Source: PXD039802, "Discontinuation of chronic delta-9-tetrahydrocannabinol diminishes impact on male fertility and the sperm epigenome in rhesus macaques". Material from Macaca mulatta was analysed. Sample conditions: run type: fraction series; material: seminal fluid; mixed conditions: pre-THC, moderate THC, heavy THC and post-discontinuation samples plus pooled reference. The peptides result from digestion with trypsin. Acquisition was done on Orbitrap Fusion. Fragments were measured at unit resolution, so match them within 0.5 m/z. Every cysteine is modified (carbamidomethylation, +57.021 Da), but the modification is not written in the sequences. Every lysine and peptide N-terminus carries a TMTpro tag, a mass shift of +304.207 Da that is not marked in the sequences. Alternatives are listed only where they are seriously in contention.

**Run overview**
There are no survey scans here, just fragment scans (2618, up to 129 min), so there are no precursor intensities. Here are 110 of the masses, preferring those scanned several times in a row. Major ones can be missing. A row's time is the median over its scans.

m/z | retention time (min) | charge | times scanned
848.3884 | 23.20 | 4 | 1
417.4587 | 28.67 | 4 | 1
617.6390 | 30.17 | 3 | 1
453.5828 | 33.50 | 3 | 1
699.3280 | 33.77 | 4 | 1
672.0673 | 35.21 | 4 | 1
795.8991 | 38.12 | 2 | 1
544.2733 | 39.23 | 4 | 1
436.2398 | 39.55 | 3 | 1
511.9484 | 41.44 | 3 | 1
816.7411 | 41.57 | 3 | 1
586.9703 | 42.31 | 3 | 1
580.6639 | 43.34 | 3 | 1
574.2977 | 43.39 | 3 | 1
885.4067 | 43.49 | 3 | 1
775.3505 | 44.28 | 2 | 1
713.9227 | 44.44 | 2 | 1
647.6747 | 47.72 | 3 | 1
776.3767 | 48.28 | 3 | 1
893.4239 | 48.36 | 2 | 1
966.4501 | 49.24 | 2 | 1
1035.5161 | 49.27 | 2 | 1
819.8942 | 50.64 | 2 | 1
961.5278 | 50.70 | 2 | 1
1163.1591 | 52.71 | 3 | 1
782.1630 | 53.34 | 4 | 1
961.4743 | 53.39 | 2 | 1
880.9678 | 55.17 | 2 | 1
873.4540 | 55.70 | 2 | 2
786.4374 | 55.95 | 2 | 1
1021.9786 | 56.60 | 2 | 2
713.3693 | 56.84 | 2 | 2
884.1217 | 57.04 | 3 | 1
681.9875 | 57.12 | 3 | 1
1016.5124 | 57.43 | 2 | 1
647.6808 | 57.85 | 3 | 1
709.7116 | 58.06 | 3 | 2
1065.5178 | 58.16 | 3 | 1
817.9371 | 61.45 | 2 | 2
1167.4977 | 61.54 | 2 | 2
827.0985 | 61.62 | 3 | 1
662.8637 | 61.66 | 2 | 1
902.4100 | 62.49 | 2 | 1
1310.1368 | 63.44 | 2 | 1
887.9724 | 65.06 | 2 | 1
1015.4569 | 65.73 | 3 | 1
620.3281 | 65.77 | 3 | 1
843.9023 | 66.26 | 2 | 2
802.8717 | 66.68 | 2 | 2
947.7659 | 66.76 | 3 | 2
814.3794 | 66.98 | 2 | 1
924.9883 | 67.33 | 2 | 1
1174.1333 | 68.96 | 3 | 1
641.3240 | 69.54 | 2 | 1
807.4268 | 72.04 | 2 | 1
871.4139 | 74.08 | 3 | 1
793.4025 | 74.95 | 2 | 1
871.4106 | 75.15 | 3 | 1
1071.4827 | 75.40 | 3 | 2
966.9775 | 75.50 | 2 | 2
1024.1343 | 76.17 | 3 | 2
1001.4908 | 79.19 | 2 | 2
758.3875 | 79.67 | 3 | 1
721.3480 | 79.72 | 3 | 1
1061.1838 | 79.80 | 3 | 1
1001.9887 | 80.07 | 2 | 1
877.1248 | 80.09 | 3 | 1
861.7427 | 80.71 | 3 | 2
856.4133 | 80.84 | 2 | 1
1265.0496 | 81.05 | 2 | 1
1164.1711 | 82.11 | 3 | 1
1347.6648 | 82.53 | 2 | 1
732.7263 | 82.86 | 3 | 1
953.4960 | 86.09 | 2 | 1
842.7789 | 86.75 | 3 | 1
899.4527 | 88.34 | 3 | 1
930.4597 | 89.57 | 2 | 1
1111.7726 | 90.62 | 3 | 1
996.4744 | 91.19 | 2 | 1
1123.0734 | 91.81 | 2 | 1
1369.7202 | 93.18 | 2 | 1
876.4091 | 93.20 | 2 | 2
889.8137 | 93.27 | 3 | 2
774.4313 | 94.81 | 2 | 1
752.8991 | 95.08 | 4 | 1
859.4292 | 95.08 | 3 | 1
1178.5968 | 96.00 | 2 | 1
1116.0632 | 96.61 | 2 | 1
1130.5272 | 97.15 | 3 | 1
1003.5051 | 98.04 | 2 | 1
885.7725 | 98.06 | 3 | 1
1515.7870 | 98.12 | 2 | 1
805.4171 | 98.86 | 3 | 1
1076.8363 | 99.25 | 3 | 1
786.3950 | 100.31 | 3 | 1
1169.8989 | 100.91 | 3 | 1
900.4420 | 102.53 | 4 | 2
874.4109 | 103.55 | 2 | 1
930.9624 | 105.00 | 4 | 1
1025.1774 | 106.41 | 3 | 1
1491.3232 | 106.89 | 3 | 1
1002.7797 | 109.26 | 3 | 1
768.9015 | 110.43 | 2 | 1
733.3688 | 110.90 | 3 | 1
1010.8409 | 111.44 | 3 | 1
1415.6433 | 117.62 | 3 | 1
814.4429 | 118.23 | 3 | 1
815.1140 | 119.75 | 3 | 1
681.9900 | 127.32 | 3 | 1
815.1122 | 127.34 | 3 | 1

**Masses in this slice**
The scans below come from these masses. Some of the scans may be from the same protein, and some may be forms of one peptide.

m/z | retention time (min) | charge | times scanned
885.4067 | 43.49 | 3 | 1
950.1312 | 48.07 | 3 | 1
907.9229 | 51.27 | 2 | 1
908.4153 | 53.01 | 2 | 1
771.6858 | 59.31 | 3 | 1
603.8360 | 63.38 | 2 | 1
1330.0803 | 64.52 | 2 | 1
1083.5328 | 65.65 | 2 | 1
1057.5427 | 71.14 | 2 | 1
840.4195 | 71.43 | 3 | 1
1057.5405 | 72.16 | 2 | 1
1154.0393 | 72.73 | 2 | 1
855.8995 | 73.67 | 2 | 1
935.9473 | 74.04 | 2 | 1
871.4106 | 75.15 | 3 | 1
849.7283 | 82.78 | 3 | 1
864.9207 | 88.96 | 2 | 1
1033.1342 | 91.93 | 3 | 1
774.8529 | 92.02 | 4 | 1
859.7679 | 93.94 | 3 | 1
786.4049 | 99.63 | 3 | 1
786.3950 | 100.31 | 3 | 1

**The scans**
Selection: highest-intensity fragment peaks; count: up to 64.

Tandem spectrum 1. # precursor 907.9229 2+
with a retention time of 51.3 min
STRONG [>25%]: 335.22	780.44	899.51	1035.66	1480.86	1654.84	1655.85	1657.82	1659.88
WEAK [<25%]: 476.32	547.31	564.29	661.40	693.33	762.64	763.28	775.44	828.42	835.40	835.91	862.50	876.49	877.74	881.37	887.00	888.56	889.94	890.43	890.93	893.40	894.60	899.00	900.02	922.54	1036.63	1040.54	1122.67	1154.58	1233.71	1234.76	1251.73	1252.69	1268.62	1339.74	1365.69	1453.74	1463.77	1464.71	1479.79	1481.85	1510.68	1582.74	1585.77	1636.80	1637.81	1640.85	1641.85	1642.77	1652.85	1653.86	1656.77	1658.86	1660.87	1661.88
Peak labels: y2+ = 335.22; y4+ = 564.29; y5+ = 693.33; y6+ = 780.44; y7+ = 893.40; y8+ = 1040.54; y9+ = 1154.58; y10+ = 1268.62; y11+ = 1339.74; y12+ = 1453.74; b2+ = 476.32; b4+ = 661.40; b5+ = 775.44; b6+ = 922.54; b7+ = 1035.66; b8+ = 1122.67; b9+ = 1251.73; b10+ = 1365.69; b11+ = 1480.86; b12+ = 1640.85; y6-NH3+ = 763.28; y7-NH3+ = 876.49; b9-H2O+ = 1233.71; b9-NH3+ = 1234.76; b11-NH3+ = 1463.77; prec-H2O++ = 899.00; b7+ isotope = 1036.63; b9+ isotope = 1252.69; b11-NH3+ isotope = 1464.71; b11+ isotope = 1481.85; b12+ isotope = 1641.85
Proposed peptides: {"GNANNFLSENDCR": "high"}

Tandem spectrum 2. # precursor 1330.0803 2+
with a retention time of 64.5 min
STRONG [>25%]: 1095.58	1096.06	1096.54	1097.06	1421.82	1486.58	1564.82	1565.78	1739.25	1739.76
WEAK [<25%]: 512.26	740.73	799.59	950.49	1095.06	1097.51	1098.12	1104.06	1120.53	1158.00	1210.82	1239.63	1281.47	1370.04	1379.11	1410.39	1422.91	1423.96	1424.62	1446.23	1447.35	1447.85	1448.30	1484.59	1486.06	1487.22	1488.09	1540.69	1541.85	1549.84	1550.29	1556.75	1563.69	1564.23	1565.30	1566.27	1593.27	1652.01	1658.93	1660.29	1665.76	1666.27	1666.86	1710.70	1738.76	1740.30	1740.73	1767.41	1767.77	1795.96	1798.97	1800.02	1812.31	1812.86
Peak labels: b6+ = 950.49; b11+ = 1540.69; b13+ = 1798.97; b11+ isotope = 1541.85; b13+ isotope = 1800.02
Proposed peptides: {"VSVCAETYNPDEEEEDTDPR": "low"}

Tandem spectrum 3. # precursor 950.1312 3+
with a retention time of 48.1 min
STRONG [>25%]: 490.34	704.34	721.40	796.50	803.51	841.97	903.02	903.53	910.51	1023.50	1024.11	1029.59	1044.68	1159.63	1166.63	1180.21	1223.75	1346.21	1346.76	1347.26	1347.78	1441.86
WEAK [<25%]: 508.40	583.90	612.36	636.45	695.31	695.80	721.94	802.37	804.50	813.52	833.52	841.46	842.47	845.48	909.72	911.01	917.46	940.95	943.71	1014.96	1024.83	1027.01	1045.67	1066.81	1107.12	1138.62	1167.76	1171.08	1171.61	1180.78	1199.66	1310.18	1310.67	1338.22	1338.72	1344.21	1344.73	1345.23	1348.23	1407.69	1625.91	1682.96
Peak labels: y2+ = 508.40; y3+ = 636.45; y4+ = 796.50; y5+ = 943.71; y6+ = 1044.68; y7+ = 1159.63; y9+ = 1344.73; y10+ = 1441.86; y10++ = 721.40; y12+ = 1625.91; y12++ = 813.52; y13+ = 1682.96; y13++ = 841.97; y14++ = 910.51; y16++ = 1023.50; y19++ = 1180.21; b2+ = 490.34; b5+ = 803.51; b7+ = 1029.59; b8+ = 1166.63; b8++ = 583.90; b9+ = 1223.75; b9++ = 612.36; b11+ = 1407.69; b11++ = 704.34; b14++ = 845.48; b15++ = 903.02; b17++ = 1027.01; b18++ = 1107.12; b20++ = 1199.66; a8+ = 1138.62; b19++ or y19-H2O++ = 1171.08; b5+ isotope = 804.50; y6+ isotope = 1045.67; b8+ isotope = 1167.76
Proposed peptides: {"GQPSEPEHGPSPGQDTFCQGK": "high"}

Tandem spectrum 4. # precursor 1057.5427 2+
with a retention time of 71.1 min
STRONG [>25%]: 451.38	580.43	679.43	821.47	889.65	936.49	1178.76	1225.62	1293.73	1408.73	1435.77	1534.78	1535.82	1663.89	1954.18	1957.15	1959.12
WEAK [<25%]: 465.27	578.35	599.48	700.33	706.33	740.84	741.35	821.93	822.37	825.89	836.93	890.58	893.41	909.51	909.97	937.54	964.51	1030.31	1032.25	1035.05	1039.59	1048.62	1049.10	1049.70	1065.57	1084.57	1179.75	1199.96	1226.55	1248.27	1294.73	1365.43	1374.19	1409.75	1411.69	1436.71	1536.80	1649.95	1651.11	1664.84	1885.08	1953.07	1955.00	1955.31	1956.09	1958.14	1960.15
Peak labels: y1+ = 451.38; y2+ = 580.43; y3+ = 679.43; y5+ = 889.65; y6+ = 1049.70; y7+ = 1178.76; y8+ = 1293.73; y9+ = 1408.73; y10+ = 1536.80; y11+ = 1649.95; b1+ = 465.27; b2+ = 578.35; b3+ = 706.33; b4+ = 821.47; b5+ = 936.49; b6+ = 1065.57; b7+ = 1225.62; b9+ = 1435.77; b10+ = 1534.78; b11+ = 1663.89; prec-H2O++ = 1048.62; y5+ isotope = 890.58; b5+ isotope = 937.54; y7+ isotope = 1179.75; b7+ isotope = 1226.55; y8+ isotope = 1294.73; y9+ isotope = 1409.75; b9+ isotope = 1436.71; b10+ isotope = 1535.82; y11+ isotope = 1651.11; b11+ isotope = 1664.84
Proposed peptides: {"CLQDDECPLVEK": "high"}

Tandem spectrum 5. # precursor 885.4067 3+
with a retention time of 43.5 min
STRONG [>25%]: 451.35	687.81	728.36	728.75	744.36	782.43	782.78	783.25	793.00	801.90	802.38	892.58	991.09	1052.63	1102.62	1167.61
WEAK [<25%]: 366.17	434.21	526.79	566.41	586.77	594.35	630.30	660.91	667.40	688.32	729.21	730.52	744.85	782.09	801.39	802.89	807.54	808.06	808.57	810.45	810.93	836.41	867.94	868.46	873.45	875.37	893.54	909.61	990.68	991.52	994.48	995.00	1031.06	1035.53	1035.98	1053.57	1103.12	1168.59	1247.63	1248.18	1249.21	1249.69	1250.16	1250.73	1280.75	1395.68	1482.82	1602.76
Peak labels: y1+ = 451.35; y2+ = 566.41; y3+ = 667.40; y5+ = 892.58; y6+ = 1052.63; y6++ = 526.79; y7+ = 1167.61; y8+ = 1280.75; y9+ = 1395.68; y10+ = 1482.82; y11++ = 810.45; y15++ = 1031.06; b1+ = 434.21; b2+ = 594.35; b5+ = 875.37; b6+ = 1035.53; b7++ = 586.77; b8++ = 630.30; b9++ = 687.81; b10++ = 744.36; b11+ = 1602.76; b11++ = 801.90; b14++ = 994.48; b16++ = 1102.62; b11-H2O++ = 793.00; b15-H2O++ = 1035.98; y5+ isotope = 893.54; y6+ isotope = 1053.57; y7+ isotope = 1168.59
Proposed peptides: {"ECPPSCHSDIDCPQTDK": "high"}

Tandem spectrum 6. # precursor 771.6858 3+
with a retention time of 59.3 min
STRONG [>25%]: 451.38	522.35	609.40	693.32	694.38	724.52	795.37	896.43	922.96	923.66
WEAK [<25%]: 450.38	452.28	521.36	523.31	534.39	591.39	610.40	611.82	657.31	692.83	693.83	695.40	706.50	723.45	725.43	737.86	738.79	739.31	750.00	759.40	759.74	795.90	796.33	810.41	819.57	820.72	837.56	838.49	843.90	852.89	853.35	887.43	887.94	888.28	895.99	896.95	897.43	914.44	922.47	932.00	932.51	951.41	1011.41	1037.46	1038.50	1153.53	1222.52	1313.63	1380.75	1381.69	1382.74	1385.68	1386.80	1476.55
Peak labels: y1+ = 451.38; y2+ = 522.35; y3+ = 609.40; y4+ = 724.52; y5+ = 837.56; y11++ = 810.41; b2+ = 534.39; b5+ = 951.41; b6+ = 1038.50; b7+ = 1153.53; b8+ = 1313.63; b8++ = 657.31; b9+ = 1476.55; b9++ = 738.79; b10++ = 795.37; b11++ = 852.89; b12++ = 896.43; b13++ = 932.00; y3-H2O+ = 591.39; y4-H2O+ = 706.50; y5-H2O+ = 819.57; b11-H2O++ = 843.90; b12-H2O++ = 887.43; b13-H2O++ = 922.96; y1+ isotope = 452.28; y2+ isotope = 523.31; y3+ isotope = 610.40; y4+ isotope = 725.43; y5-H2O+ isotope = 820.72; y5+ isotope = 838.49
Proposed peptides: {"DNCPCSDCYLDSAK": "high"}

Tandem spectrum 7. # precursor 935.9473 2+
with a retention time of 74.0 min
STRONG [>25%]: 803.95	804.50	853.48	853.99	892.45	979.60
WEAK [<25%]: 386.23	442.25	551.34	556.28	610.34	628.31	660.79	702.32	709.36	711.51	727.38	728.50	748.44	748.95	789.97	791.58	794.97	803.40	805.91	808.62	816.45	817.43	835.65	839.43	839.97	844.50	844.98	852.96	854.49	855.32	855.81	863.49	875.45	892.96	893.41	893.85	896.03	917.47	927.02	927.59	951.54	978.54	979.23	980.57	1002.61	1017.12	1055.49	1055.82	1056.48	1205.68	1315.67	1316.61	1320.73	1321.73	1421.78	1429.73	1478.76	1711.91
Peak labels: y5+ = 551.34; y8+ = 892.45; y9+ = 1055.49; y11+ = 1315.67; y12+ = 1429.73; b1+ = 442.25; b2+ = 556.28; b4+ = 816.45; b5+ = 979.60; b7+ = 1205.68; b8+ = 1320.73; b9+ = 1421.78; b10+ = 1478.76; b11++ = 803.95; b12++ = 853.48; y8-NH3+ = 875.45; a5+ = 951.54; prec-H2O++ = 927.02; b4+ isotope = 817.43; b5+ isotope = 980.57; y11+ isotope = 1316.61; b8+ isotope = 1321.73
Proposed peptides: {"HNPYYPEDTGQVF": "high"}

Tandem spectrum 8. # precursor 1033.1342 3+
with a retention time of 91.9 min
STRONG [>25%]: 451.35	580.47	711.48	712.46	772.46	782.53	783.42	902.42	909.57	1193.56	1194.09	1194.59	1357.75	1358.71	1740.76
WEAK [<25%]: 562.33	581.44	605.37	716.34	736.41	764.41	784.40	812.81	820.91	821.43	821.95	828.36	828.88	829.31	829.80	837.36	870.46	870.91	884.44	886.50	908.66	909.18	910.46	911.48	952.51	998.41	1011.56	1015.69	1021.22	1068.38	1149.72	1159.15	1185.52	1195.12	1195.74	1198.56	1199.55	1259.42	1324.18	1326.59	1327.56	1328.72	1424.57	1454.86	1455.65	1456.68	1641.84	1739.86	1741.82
Peak labels: y1+ = 451.35; y2+ = 580.47; y3+ = 711.48; y4+ = 782.53; y6+ = 1011.56; y9+ = 1357.75; y15++ = 1015.69; b3+ = 605.37; b4+ = 736.41; b6+ = 952.51; b8+ = 1198.56; b9+ = 1326.59; b12++ = 820.91; b13+ = 1739.86; b13++ = 870.46; b19++ = 1193.56; b20++ = 1259.42; y11++ or y4-H2O+ = 764.41; y2+ isotope = 581.44; y3+ isotope = 712.46; y4+ isotope = 783.42; b8+ isotope = 1199.55; y9+ isotope = 1358.71
Proposed peptides: {"NADMSEDMQQDAVDCATQAMEK selected as M+1": "low", "NADMSEDMQQ(deam)DAVDCATQAMEK": "very low", "NADMSEDMQ(deam)QDAVDCATQAMEK": "very low"}

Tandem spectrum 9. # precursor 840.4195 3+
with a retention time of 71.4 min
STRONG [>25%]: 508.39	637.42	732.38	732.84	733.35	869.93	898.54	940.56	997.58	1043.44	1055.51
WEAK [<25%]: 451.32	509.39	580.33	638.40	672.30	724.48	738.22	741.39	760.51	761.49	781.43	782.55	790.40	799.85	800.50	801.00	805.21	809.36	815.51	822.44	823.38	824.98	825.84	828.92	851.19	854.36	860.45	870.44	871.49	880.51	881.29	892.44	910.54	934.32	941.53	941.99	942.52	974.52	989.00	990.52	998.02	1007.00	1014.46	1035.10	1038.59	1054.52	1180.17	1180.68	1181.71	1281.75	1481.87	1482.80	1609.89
Peak labels: y1+ = 451.32; y2+ = 508.39; y3+ = 637.42; y4+ = 724.48; y5+ = 781.43; y6+ = 910.54; y7+ = 1038.59; y11++ = 732.84; y12++ = 790.40; y16++ = 1014.46; b3+ = 580.33; b6+ = 940.56; b7+ = 1055.51; b9+ = 1281.75; b11+ = 1481.87; b11++ = 741.39; b12+ = 1609.89; b13++ = 869.93; b14++ = 898.54; b15++ = 941.99; b17++ = 1035.10; y6-H2O+ = 892.44; b16-H2O++ = 997.58; y2+ isotope = 509.39; y3+ isotope = 638.40; y5+ isotope = 782.55; b6+ isotope = 941.53; b11+ isotope = 1482.80
Proposed peptides: {"TSSSSWDPESLQEGSEGK": "high"}

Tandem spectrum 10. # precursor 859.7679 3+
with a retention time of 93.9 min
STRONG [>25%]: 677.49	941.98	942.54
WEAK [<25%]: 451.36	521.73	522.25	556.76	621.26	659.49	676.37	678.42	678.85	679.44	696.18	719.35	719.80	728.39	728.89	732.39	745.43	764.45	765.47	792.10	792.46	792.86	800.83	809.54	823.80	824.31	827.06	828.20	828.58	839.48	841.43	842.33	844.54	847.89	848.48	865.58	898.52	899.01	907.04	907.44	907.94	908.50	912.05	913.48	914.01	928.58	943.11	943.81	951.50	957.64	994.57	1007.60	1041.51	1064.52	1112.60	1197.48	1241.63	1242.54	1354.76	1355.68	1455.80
Peak labels: y1+ = 451.36; y3+ = 677.49; y4+ = 764.45; y5+ = 865.58; y6+ = 994.57; b6+ = 1041.51; b7+ = 1112.60; b8+ = 1241.63; b9+ = 1354.76; b10+ = 1455.80; b10++ = 728.39; b11++ = 792.46; b13++ = 907.44; y3-H2O+ = 659.49; b12-H2O++ = 847.89; b14-H2O++ = 941.98; y3+ isotope = 678.42; b8+ isotope = 1242.54; b9+ isotope = 1355.68
Proposed peptides: {"MFAEEEAELTQETSPEK": "high"}

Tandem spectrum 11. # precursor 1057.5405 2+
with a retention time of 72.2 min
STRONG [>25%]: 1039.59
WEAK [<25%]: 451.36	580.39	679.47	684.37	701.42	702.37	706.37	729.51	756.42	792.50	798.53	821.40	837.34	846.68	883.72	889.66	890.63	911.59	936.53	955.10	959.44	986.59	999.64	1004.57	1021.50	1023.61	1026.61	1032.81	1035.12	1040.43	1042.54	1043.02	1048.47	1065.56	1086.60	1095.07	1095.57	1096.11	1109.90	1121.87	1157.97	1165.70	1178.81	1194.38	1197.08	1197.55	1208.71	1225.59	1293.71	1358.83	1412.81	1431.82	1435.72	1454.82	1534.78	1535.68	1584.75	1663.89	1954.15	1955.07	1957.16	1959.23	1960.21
The same precursor as scan 4. Shared peaks include that scan's b10+, b11+, y1+, y2+, y3+, y5+, y7+ and y8+.
Peak labels: y1+ = 451.36; y2+ = 580.39; y3+ = 679.47; y4+ = 792.50; y5+ = 889.66; y7+ = 1178.81; y8+ = 1293.71; b3+ = 706.37; b4+ = 821.40; b5+ = 936.53; b6+ = 1065.56; b7+ = 1225.59; b9+ = 1435.72; b10+ = 1534.78; b11+ = 1663.89; b6-NH3+ = 1048.47; a7+ = 1197.55; y5+ isotope = 890.63; b10+ isotope = 1535.68
Proposed peptides: {"CLQDDECPLVEK": "high"}

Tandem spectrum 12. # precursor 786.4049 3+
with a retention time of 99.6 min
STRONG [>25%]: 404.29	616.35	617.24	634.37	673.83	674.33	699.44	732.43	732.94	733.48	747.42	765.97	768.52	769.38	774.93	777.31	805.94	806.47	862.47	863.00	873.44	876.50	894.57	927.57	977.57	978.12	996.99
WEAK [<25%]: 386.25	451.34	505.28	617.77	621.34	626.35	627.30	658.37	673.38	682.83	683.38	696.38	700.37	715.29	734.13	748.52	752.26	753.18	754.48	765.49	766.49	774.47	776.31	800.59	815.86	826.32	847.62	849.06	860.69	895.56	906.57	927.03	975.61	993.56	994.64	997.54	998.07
Peak labels: y4+ = 404.29; y5+ = 505.28; y6+ = 634.37; y7+ = 747.42; y8+ = 894.57; y9+ = 993.56; y16++ = 906.57; b9++ = 682.83; b11++ = 805.94; b12++ = 862.47; b13++ = 927.03; b14++ = 977.57; y4-H2O+ = 386.25; y6-H2O+ = 616.35; b3-NH3+ = 658.37; b9-H2O++ = 673.83; b4+ or b10++ = 732.43; y8+ isotope = 895.56; y9+ isotope = 994.64
Proposed peptides: {"LQEGCEETLVFIETGTAR": "high"}

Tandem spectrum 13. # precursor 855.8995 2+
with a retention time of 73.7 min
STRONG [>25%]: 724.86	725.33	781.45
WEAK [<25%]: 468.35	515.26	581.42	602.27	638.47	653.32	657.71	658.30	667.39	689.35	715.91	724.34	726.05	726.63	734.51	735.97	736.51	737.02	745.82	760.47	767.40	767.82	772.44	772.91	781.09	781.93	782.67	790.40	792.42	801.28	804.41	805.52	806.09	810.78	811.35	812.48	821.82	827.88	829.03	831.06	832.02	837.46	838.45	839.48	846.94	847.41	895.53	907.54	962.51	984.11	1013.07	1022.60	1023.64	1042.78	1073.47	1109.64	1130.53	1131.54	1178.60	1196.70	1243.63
Peak labels: y4+ = 515.26; y5+ = 602.27; y6+ = 689.35; y7+ = 804.41; y10+ = 1073.47; y11+ = 1130.53; y12+ = 1243.63; b1+ = 468.35; b2+ = 581.42; b3+ = 638.47; b5+ = 792.42; b6+ = 907.54; b7+ = 1022.60; b8+ = 1109.64; b9+ = 1196.70; b10++ = 667.39; b11++ = 724.86; b12++ = 781.45; b9-H2O+ = 1178.60; prec-H2O++ = 846.94; b7+ isotope = 1023.64; y11+ isotope = 1131.54
Proposed peptides: {"YLGPGDDSSHDLM": "high"}

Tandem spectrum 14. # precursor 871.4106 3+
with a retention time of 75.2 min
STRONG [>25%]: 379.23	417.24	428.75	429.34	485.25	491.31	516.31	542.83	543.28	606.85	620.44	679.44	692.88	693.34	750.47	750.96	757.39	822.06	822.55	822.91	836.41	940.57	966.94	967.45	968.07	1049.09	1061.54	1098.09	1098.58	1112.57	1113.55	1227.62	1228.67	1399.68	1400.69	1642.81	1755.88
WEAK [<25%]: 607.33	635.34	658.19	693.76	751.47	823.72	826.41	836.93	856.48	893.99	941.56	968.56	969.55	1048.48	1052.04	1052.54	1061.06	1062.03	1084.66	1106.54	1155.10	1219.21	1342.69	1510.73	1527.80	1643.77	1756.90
Peak labels: y3+ = 417.24; y4+ = 516.31; y5+ = 679.44; y6+ = 826.41; y7+ = 940.57; y9+ = 1112.57; y10+ = 1227.62; y11+ = 1342.69; y12+ = 1399.68; y13+ = 1527.80; y14+ = 1642.81; y14++ = 822.06; y15+ = 1755.88; y18++ = 1061.06; b2+ = 491.31; b3+ = 620.44; b4+ = 757.39; b4++ = 379.23; b5+ = 856.48; b5++ = 428.75; b6++ = 485.25; b7+ = 1084.66; b7++ = 542.83; b8++ = 606.85; b9++ = 635.34; b10++ = 692.88; b11++ = 750.47; b13++ = 836.41; b15++ = 966.94; b16++ = 1048.48; b17++ = 1098.09; b19++ = 1219.21; y13-NH3+ = 1510.73; y18-H2O++ = 1052.04; y7+ isotope = 941.56; y9+ isotope = 1113.55; y10+ isotope = 1228.67; y12+ isotope = 1400.69; y14+ isotope = 1643.77; y15+ isotope = 1756.90
Proposed peptides: {"ADEHVIDQGDDGDNFYVIER selected as M+1": "fairly high"}

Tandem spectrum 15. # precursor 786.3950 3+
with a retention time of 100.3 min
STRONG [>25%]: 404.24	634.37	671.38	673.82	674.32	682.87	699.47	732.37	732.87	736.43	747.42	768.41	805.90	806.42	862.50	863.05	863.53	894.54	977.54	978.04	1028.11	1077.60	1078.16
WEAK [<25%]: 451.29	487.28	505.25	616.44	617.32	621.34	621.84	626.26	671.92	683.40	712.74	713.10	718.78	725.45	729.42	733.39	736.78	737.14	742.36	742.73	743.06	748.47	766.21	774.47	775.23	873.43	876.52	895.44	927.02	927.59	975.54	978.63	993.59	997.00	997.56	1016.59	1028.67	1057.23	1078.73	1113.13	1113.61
The same precursor as scan 12. Recurring here: that scan's b13++, b14++, y4+, y5+, y6+, y7+, y8+ and y9+.
Peak labels: y4+ = 404.24; y5+ = 505.25; y6+ = 634.37; y7+ = 747.42; y8+ = 894.54; y9+ = 993.59; b9++ = 682.87; b10++ = 732.87; b11++ = 805.90; b12++ = 862.50; b13++ = 927.02; b14++ = 977.54; y5-H2O+ = 487.28; y6-NH3+ = 617.32; y7-H2O+ = 729.42; y8-H2O+ = 876.52; b9-H2O++ = 673.82; y7+ isotope = 748.47; y8+ isotope = 895.44
Proposed peptides: {"LQEGCEETLVFIETGTAR": "fairly high"}

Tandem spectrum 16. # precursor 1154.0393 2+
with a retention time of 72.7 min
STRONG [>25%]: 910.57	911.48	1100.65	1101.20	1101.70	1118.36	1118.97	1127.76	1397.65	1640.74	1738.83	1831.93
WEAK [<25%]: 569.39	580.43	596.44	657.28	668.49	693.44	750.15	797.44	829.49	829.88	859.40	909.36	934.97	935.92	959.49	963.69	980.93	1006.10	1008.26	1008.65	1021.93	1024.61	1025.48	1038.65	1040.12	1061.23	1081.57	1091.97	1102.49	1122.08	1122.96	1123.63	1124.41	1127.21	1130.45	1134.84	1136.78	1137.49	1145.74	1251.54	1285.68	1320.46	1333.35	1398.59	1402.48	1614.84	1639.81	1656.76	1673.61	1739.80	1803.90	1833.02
Peak labels: y5+ = 569.39; y6+ = 668.49; y7+ = 797.44; y8+ = 910.57; y14+ = 1614.84; b4+ = 693.44; b6+ = 909.36; b7+ = 1038.65; b10+ = 1397.65; b12+ = 1639.81; b13+ = 1738.83; y9-NH3+ = 1008.65; b13+ isotope = 1739.80
Proposed peptides: {"GDSESEEDEDLEVPIPSR": "fairly high"}

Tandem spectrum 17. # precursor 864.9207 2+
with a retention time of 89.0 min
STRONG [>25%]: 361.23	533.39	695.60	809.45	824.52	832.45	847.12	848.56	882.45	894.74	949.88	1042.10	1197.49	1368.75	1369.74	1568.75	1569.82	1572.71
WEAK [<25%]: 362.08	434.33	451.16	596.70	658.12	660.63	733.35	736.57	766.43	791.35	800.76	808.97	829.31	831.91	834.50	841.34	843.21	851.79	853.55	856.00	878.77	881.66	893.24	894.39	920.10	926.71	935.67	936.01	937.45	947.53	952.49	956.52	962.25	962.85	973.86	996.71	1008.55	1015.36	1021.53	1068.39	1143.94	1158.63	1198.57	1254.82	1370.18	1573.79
Peak labels: y2+ = 361.23; y6+ = 881.66; y7+ = 996.71; b1+ = 434.33; b2+ = 533.39; b4+ = 733.35; b5+ = 848.56; b9+ = 1368.75; prec-H2O++ = 856.00; y2+ isotope = 362.08; b9+ isotope = 1369.74
Proposed peptides: {"EVAEDIYEDWR": "fairly high"}

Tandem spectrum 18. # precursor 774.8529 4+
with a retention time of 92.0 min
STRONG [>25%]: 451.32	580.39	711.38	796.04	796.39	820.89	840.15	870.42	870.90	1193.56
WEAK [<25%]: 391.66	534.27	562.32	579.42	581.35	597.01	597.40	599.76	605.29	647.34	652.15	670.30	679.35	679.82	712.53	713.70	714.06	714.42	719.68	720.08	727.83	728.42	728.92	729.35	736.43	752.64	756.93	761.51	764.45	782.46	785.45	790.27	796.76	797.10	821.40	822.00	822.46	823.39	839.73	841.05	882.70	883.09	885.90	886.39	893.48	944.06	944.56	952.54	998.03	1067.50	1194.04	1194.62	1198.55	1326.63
Peak labels: y1+ = 451.32; y2+ = 580.39; y3+ = 711.38; y4+ = 782.46; y4++ = 391.66; y9++ = 679.35; y13++ = 885.90; b3+ = 605.29; b4+ = 736.43; b5+ = 823.39; b6+ = 952.54; b7+ = 1067.50; b8+ = 1198.55; b9+ = 1326.63; b11++ = 785.45; b12++ = 820.89; b13++ = 870.42; b19++ = 1193.56; y5-NH3+ = 893.48; y9-H2O++ = 670.30; y2+ isotope = 581.35; y3+ isotope = 712.53
Proposed peptides: {"NADMSEDMQQDAVDCATQAMEK": "high"}

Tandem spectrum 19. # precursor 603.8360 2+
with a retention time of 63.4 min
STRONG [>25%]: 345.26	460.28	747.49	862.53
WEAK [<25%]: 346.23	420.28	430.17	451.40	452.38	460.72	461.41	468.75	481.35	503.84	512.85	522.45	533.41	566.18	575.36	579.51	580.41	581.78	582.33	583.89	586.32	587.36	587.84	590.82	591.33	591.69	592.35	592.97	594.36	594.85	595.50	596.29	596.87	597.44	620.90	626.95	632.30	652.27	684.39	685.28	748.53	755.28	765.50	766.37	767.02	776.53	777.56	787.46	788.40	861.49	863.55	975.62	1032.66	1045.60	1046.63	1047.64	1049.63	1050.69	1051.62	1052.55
Peak labels: y3+ = 345.26; y4+ = 460.28; y5+ = 575.36; y7+ = 787.46; b1+ = 420.28; b2+ = 533.41; b3+ = 632.30; b4+ = 747.49; b5+ = 862.53; b6+ = 975.62; b7+ = 1032.66; prec-H2O++ = 594.85; b4+ isotope = 748.53; y7+ isotope = 788.40; b5+ isotope = 863.55
Proposed peptides: {"DLVDDIGR": "high"}

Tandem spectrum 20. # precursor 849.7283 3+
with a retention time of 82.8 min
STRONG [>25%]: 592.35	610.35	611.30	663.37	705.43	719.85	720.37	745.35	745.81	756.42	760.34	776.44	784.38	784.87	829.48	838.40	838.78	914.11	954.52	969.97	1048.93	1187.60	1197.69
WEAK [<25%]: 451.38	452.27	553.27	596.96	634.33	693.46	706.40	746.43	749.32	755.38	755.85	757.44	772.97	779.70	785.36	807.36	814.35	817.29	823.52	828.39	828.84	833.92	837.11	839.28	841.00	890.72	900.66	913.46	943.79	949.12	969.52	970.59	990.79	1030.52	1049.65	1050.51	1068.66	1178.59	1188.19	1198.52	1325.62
Peak labels: y3+ = 452.27; y4+ = 553.27; y5+ = 610.35; y7+ = 838.40; b3+ = 634.33; b4+ = 705.43; b5+ = 776.44; b7+ = 1049.65; b8+ = 1178.59; b11++ = 755.85; b15++ = 969.52; y5-H2O+ = 592.35; y5+ isotope = 611.30; b7+ isotope = 1050.51
Proposed peptides: {"DTLAACLEGNCAEDLGTNYR": "high"}

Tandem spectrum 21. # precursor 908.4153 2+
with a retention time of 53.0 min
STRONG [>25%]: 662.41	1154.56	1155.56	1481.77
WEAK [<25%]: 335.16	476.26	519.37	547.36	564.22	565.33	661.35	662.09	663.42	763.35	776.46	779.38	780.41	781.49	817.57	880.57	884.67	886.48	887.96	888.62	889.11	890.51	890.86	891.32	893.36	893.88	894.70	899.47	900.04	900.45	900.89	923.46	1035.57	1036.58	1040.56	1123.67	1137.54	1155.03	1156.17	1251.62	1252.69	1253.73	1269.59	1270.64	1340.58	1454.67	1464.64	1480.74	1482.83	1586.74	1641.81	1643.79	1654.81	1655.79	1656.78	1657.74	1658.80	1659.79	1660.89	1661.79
Compared with scan 1, the neutral mass is about 0.98 Da heavier. Shared peaks include scan 1's b2+, y2+, y4+, y6+, y7+, y8+ and y9+.
Peak labels: y2+ = 335.16; y4+ = 564.22; y6+ = 780.41; y7+ = 893.36; y8+ = 1040.56; y9+ = 1154.56; y10+ = 1269.59; y11+ = 1340.58; y12+ = 1454.67; b2+ = 476.26; b3+ = 547.36; b4+ = 662.41; b5+ = 776.46; b6+ = 923.46; b7+ = 1036.58; b8+ = 1123.67; b9+ = 1252.69; b11+ = 1481.77; b12+ = 1641.81; y6-NH3+ = 763.35; y9-NH3+ = 1137.54; y10-H2O+ = 1251.62; b11-NH3+ = 1464.64; a3+ = 519.37; prec-H2O++ = 899.47; y4+ isotope = 565.33; b4+ isotope = 663.42; y6+ isotope = 781.49; b9+ isotope = 1253.73; y10+ isotope = 1270.64; b11+ isotope = 1482.83
Proposed peptides: {"GNAN(deam)NFLSENDCR": "fairly high"}

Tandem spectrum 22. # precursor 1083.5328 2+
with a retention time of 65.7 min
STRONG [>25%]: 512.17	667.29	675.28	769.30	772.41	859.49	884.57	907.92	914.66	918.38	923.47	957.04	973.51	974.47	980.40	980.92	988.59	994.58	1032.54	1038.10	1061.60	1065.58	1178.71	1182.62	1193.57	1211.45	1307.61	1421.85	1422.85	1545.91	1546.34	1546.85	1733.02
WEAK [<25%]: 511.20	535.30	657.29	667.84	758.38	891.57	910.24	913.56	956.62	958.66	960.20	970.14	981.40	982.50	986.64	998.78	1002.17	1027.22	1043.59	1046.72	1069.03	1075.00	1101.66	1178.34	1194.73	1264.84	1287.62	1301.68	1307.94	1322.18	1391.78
Peak labels: y5+ = 675.28; y6+ = 772.41; y7+ = 859.49; y8+ = 988.59; y9+ = 1101.66; y16+ = 1733.02; b6+ = 923.47; b7+ = 994.58; b8+ = 1065.58; b9+ = 1178.71; b10+ = 1307.61; y5-H2O+ = 657.29
Proposed peptides: {"ESCGGQAAIESPNLCLR": "high"}

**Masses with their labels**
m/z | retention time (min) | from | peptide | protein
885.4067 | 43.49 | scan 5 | ECPPSCHSDIDCPQTDK | Putative protease inhibitor WAP8 (F7HTE2)
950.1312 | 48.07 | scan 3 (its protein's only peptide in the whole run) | GQPSEPEHGPSPGQDTFCQGK | CHIT1 (rests on one peptide)
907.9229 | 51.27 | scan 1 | GNANNFLSENDCR | Putative protease inhibitor WAP8 (F7HTE2)
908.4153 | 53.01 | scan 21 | GNAN(deam)NFLSENDCR | Putative protease inhibitor WAP8 (F7HTE2)
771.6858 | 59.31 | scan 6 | DNCPCSDCYLDSAK | BBOX1
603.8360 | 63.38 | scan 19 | DLVDDIGR | ATP8B3
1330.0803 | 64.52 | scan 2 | VSVCAETYNPDEEEEDTDPR (uncertain) | PRKAR2A, if the peptide is right
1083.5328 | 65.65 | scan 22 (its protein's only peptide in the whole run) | ESCGGQAAIESPNLCLR | TMEM190 (rests on one peptide)
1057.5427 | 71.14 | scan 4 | CLQDDECPLVEK | Putative protease inhibitor WAP8 (F7HTE2)
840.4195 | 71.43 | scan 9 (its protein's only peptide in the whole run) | TSSSSWDPESLQEGSEGK | SERPING1 (rests on one peptide)
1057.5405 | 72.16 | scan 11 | CLQDDECPLVEK | Putative protease inhibitor WAP8 (F7HTE2)
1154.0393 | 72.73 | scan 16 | GDSESEEDEDLEVPIPSR | PRKAR2A
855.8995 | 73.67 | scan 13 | YLGPGDDSSHDLM | KLK3
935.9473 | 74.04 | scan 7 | HNPYYPEDTGQVF | KLK3
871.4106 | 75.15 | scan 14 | ADEHVIDQGDDGDNFYVIER selected as M+1 | PRKAR2A
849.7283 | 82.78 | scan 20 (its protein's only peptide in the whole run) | DTLAACLEGNCAEDLGTNYR | Prothrombin (A0A5F8AUQ8) (rests on one peptide)
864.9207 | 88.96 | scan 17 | EVAEDIYEDWR | ATP8B3
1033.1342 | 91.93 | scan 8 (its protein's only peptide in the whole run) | NADMSEDMQQDAVDCATQAMEK selected as M+1 (modification uncertain) | DYNLL2 (rests on one peptide)
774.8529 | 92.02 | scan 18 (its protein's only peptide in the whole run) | NADMSEDMQQDAVDCATQAMEK | DYNLL2 (rests on one peptide)
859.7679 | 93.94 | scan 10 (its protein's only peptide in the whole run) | MFAEEEAELTQETSPEK | SIL1 (rests on one peptide)
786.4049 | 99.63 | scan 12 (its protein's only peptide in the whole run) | LQEGCEETLVFIETGTAR | LYPD4 (rests on one peptide)
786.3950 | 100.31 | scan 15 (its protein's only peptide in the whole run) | LQEGCEETLVFIETGTAR | LYPD4 (rests on one peptide)

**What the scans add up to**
- Scans 1, 4, 5, 11 and 21: 3 peptides of Putative protease inhibitor WAP8 (EGK_02358, F7HTE2). These scans cover residues 129-141, 163-179 and 218-229 of its 243 residues.
- Scans 7 and 13: 2 peptides of Prostate-specific antigen (KLK3, P33619). These scans cover residues 78-90 and 110-122 of its 261 residues.
- Scans 14 and 16: 2 peptides of cAMP-dependent protein kinase type II-alpha regulatory subunit (PRKAR2A, F7HAK5). These scans cover residues 76-93 and 162-181 of its 404 residues. Scan 2 may belong here too.
- Scans 17 and 19: 2 peptides of Phospholipid-transporting ATPase (ATP8B3, A0A1D5QUF3). These scans cover residues 202-209 and 703-713 of its 1307 residues.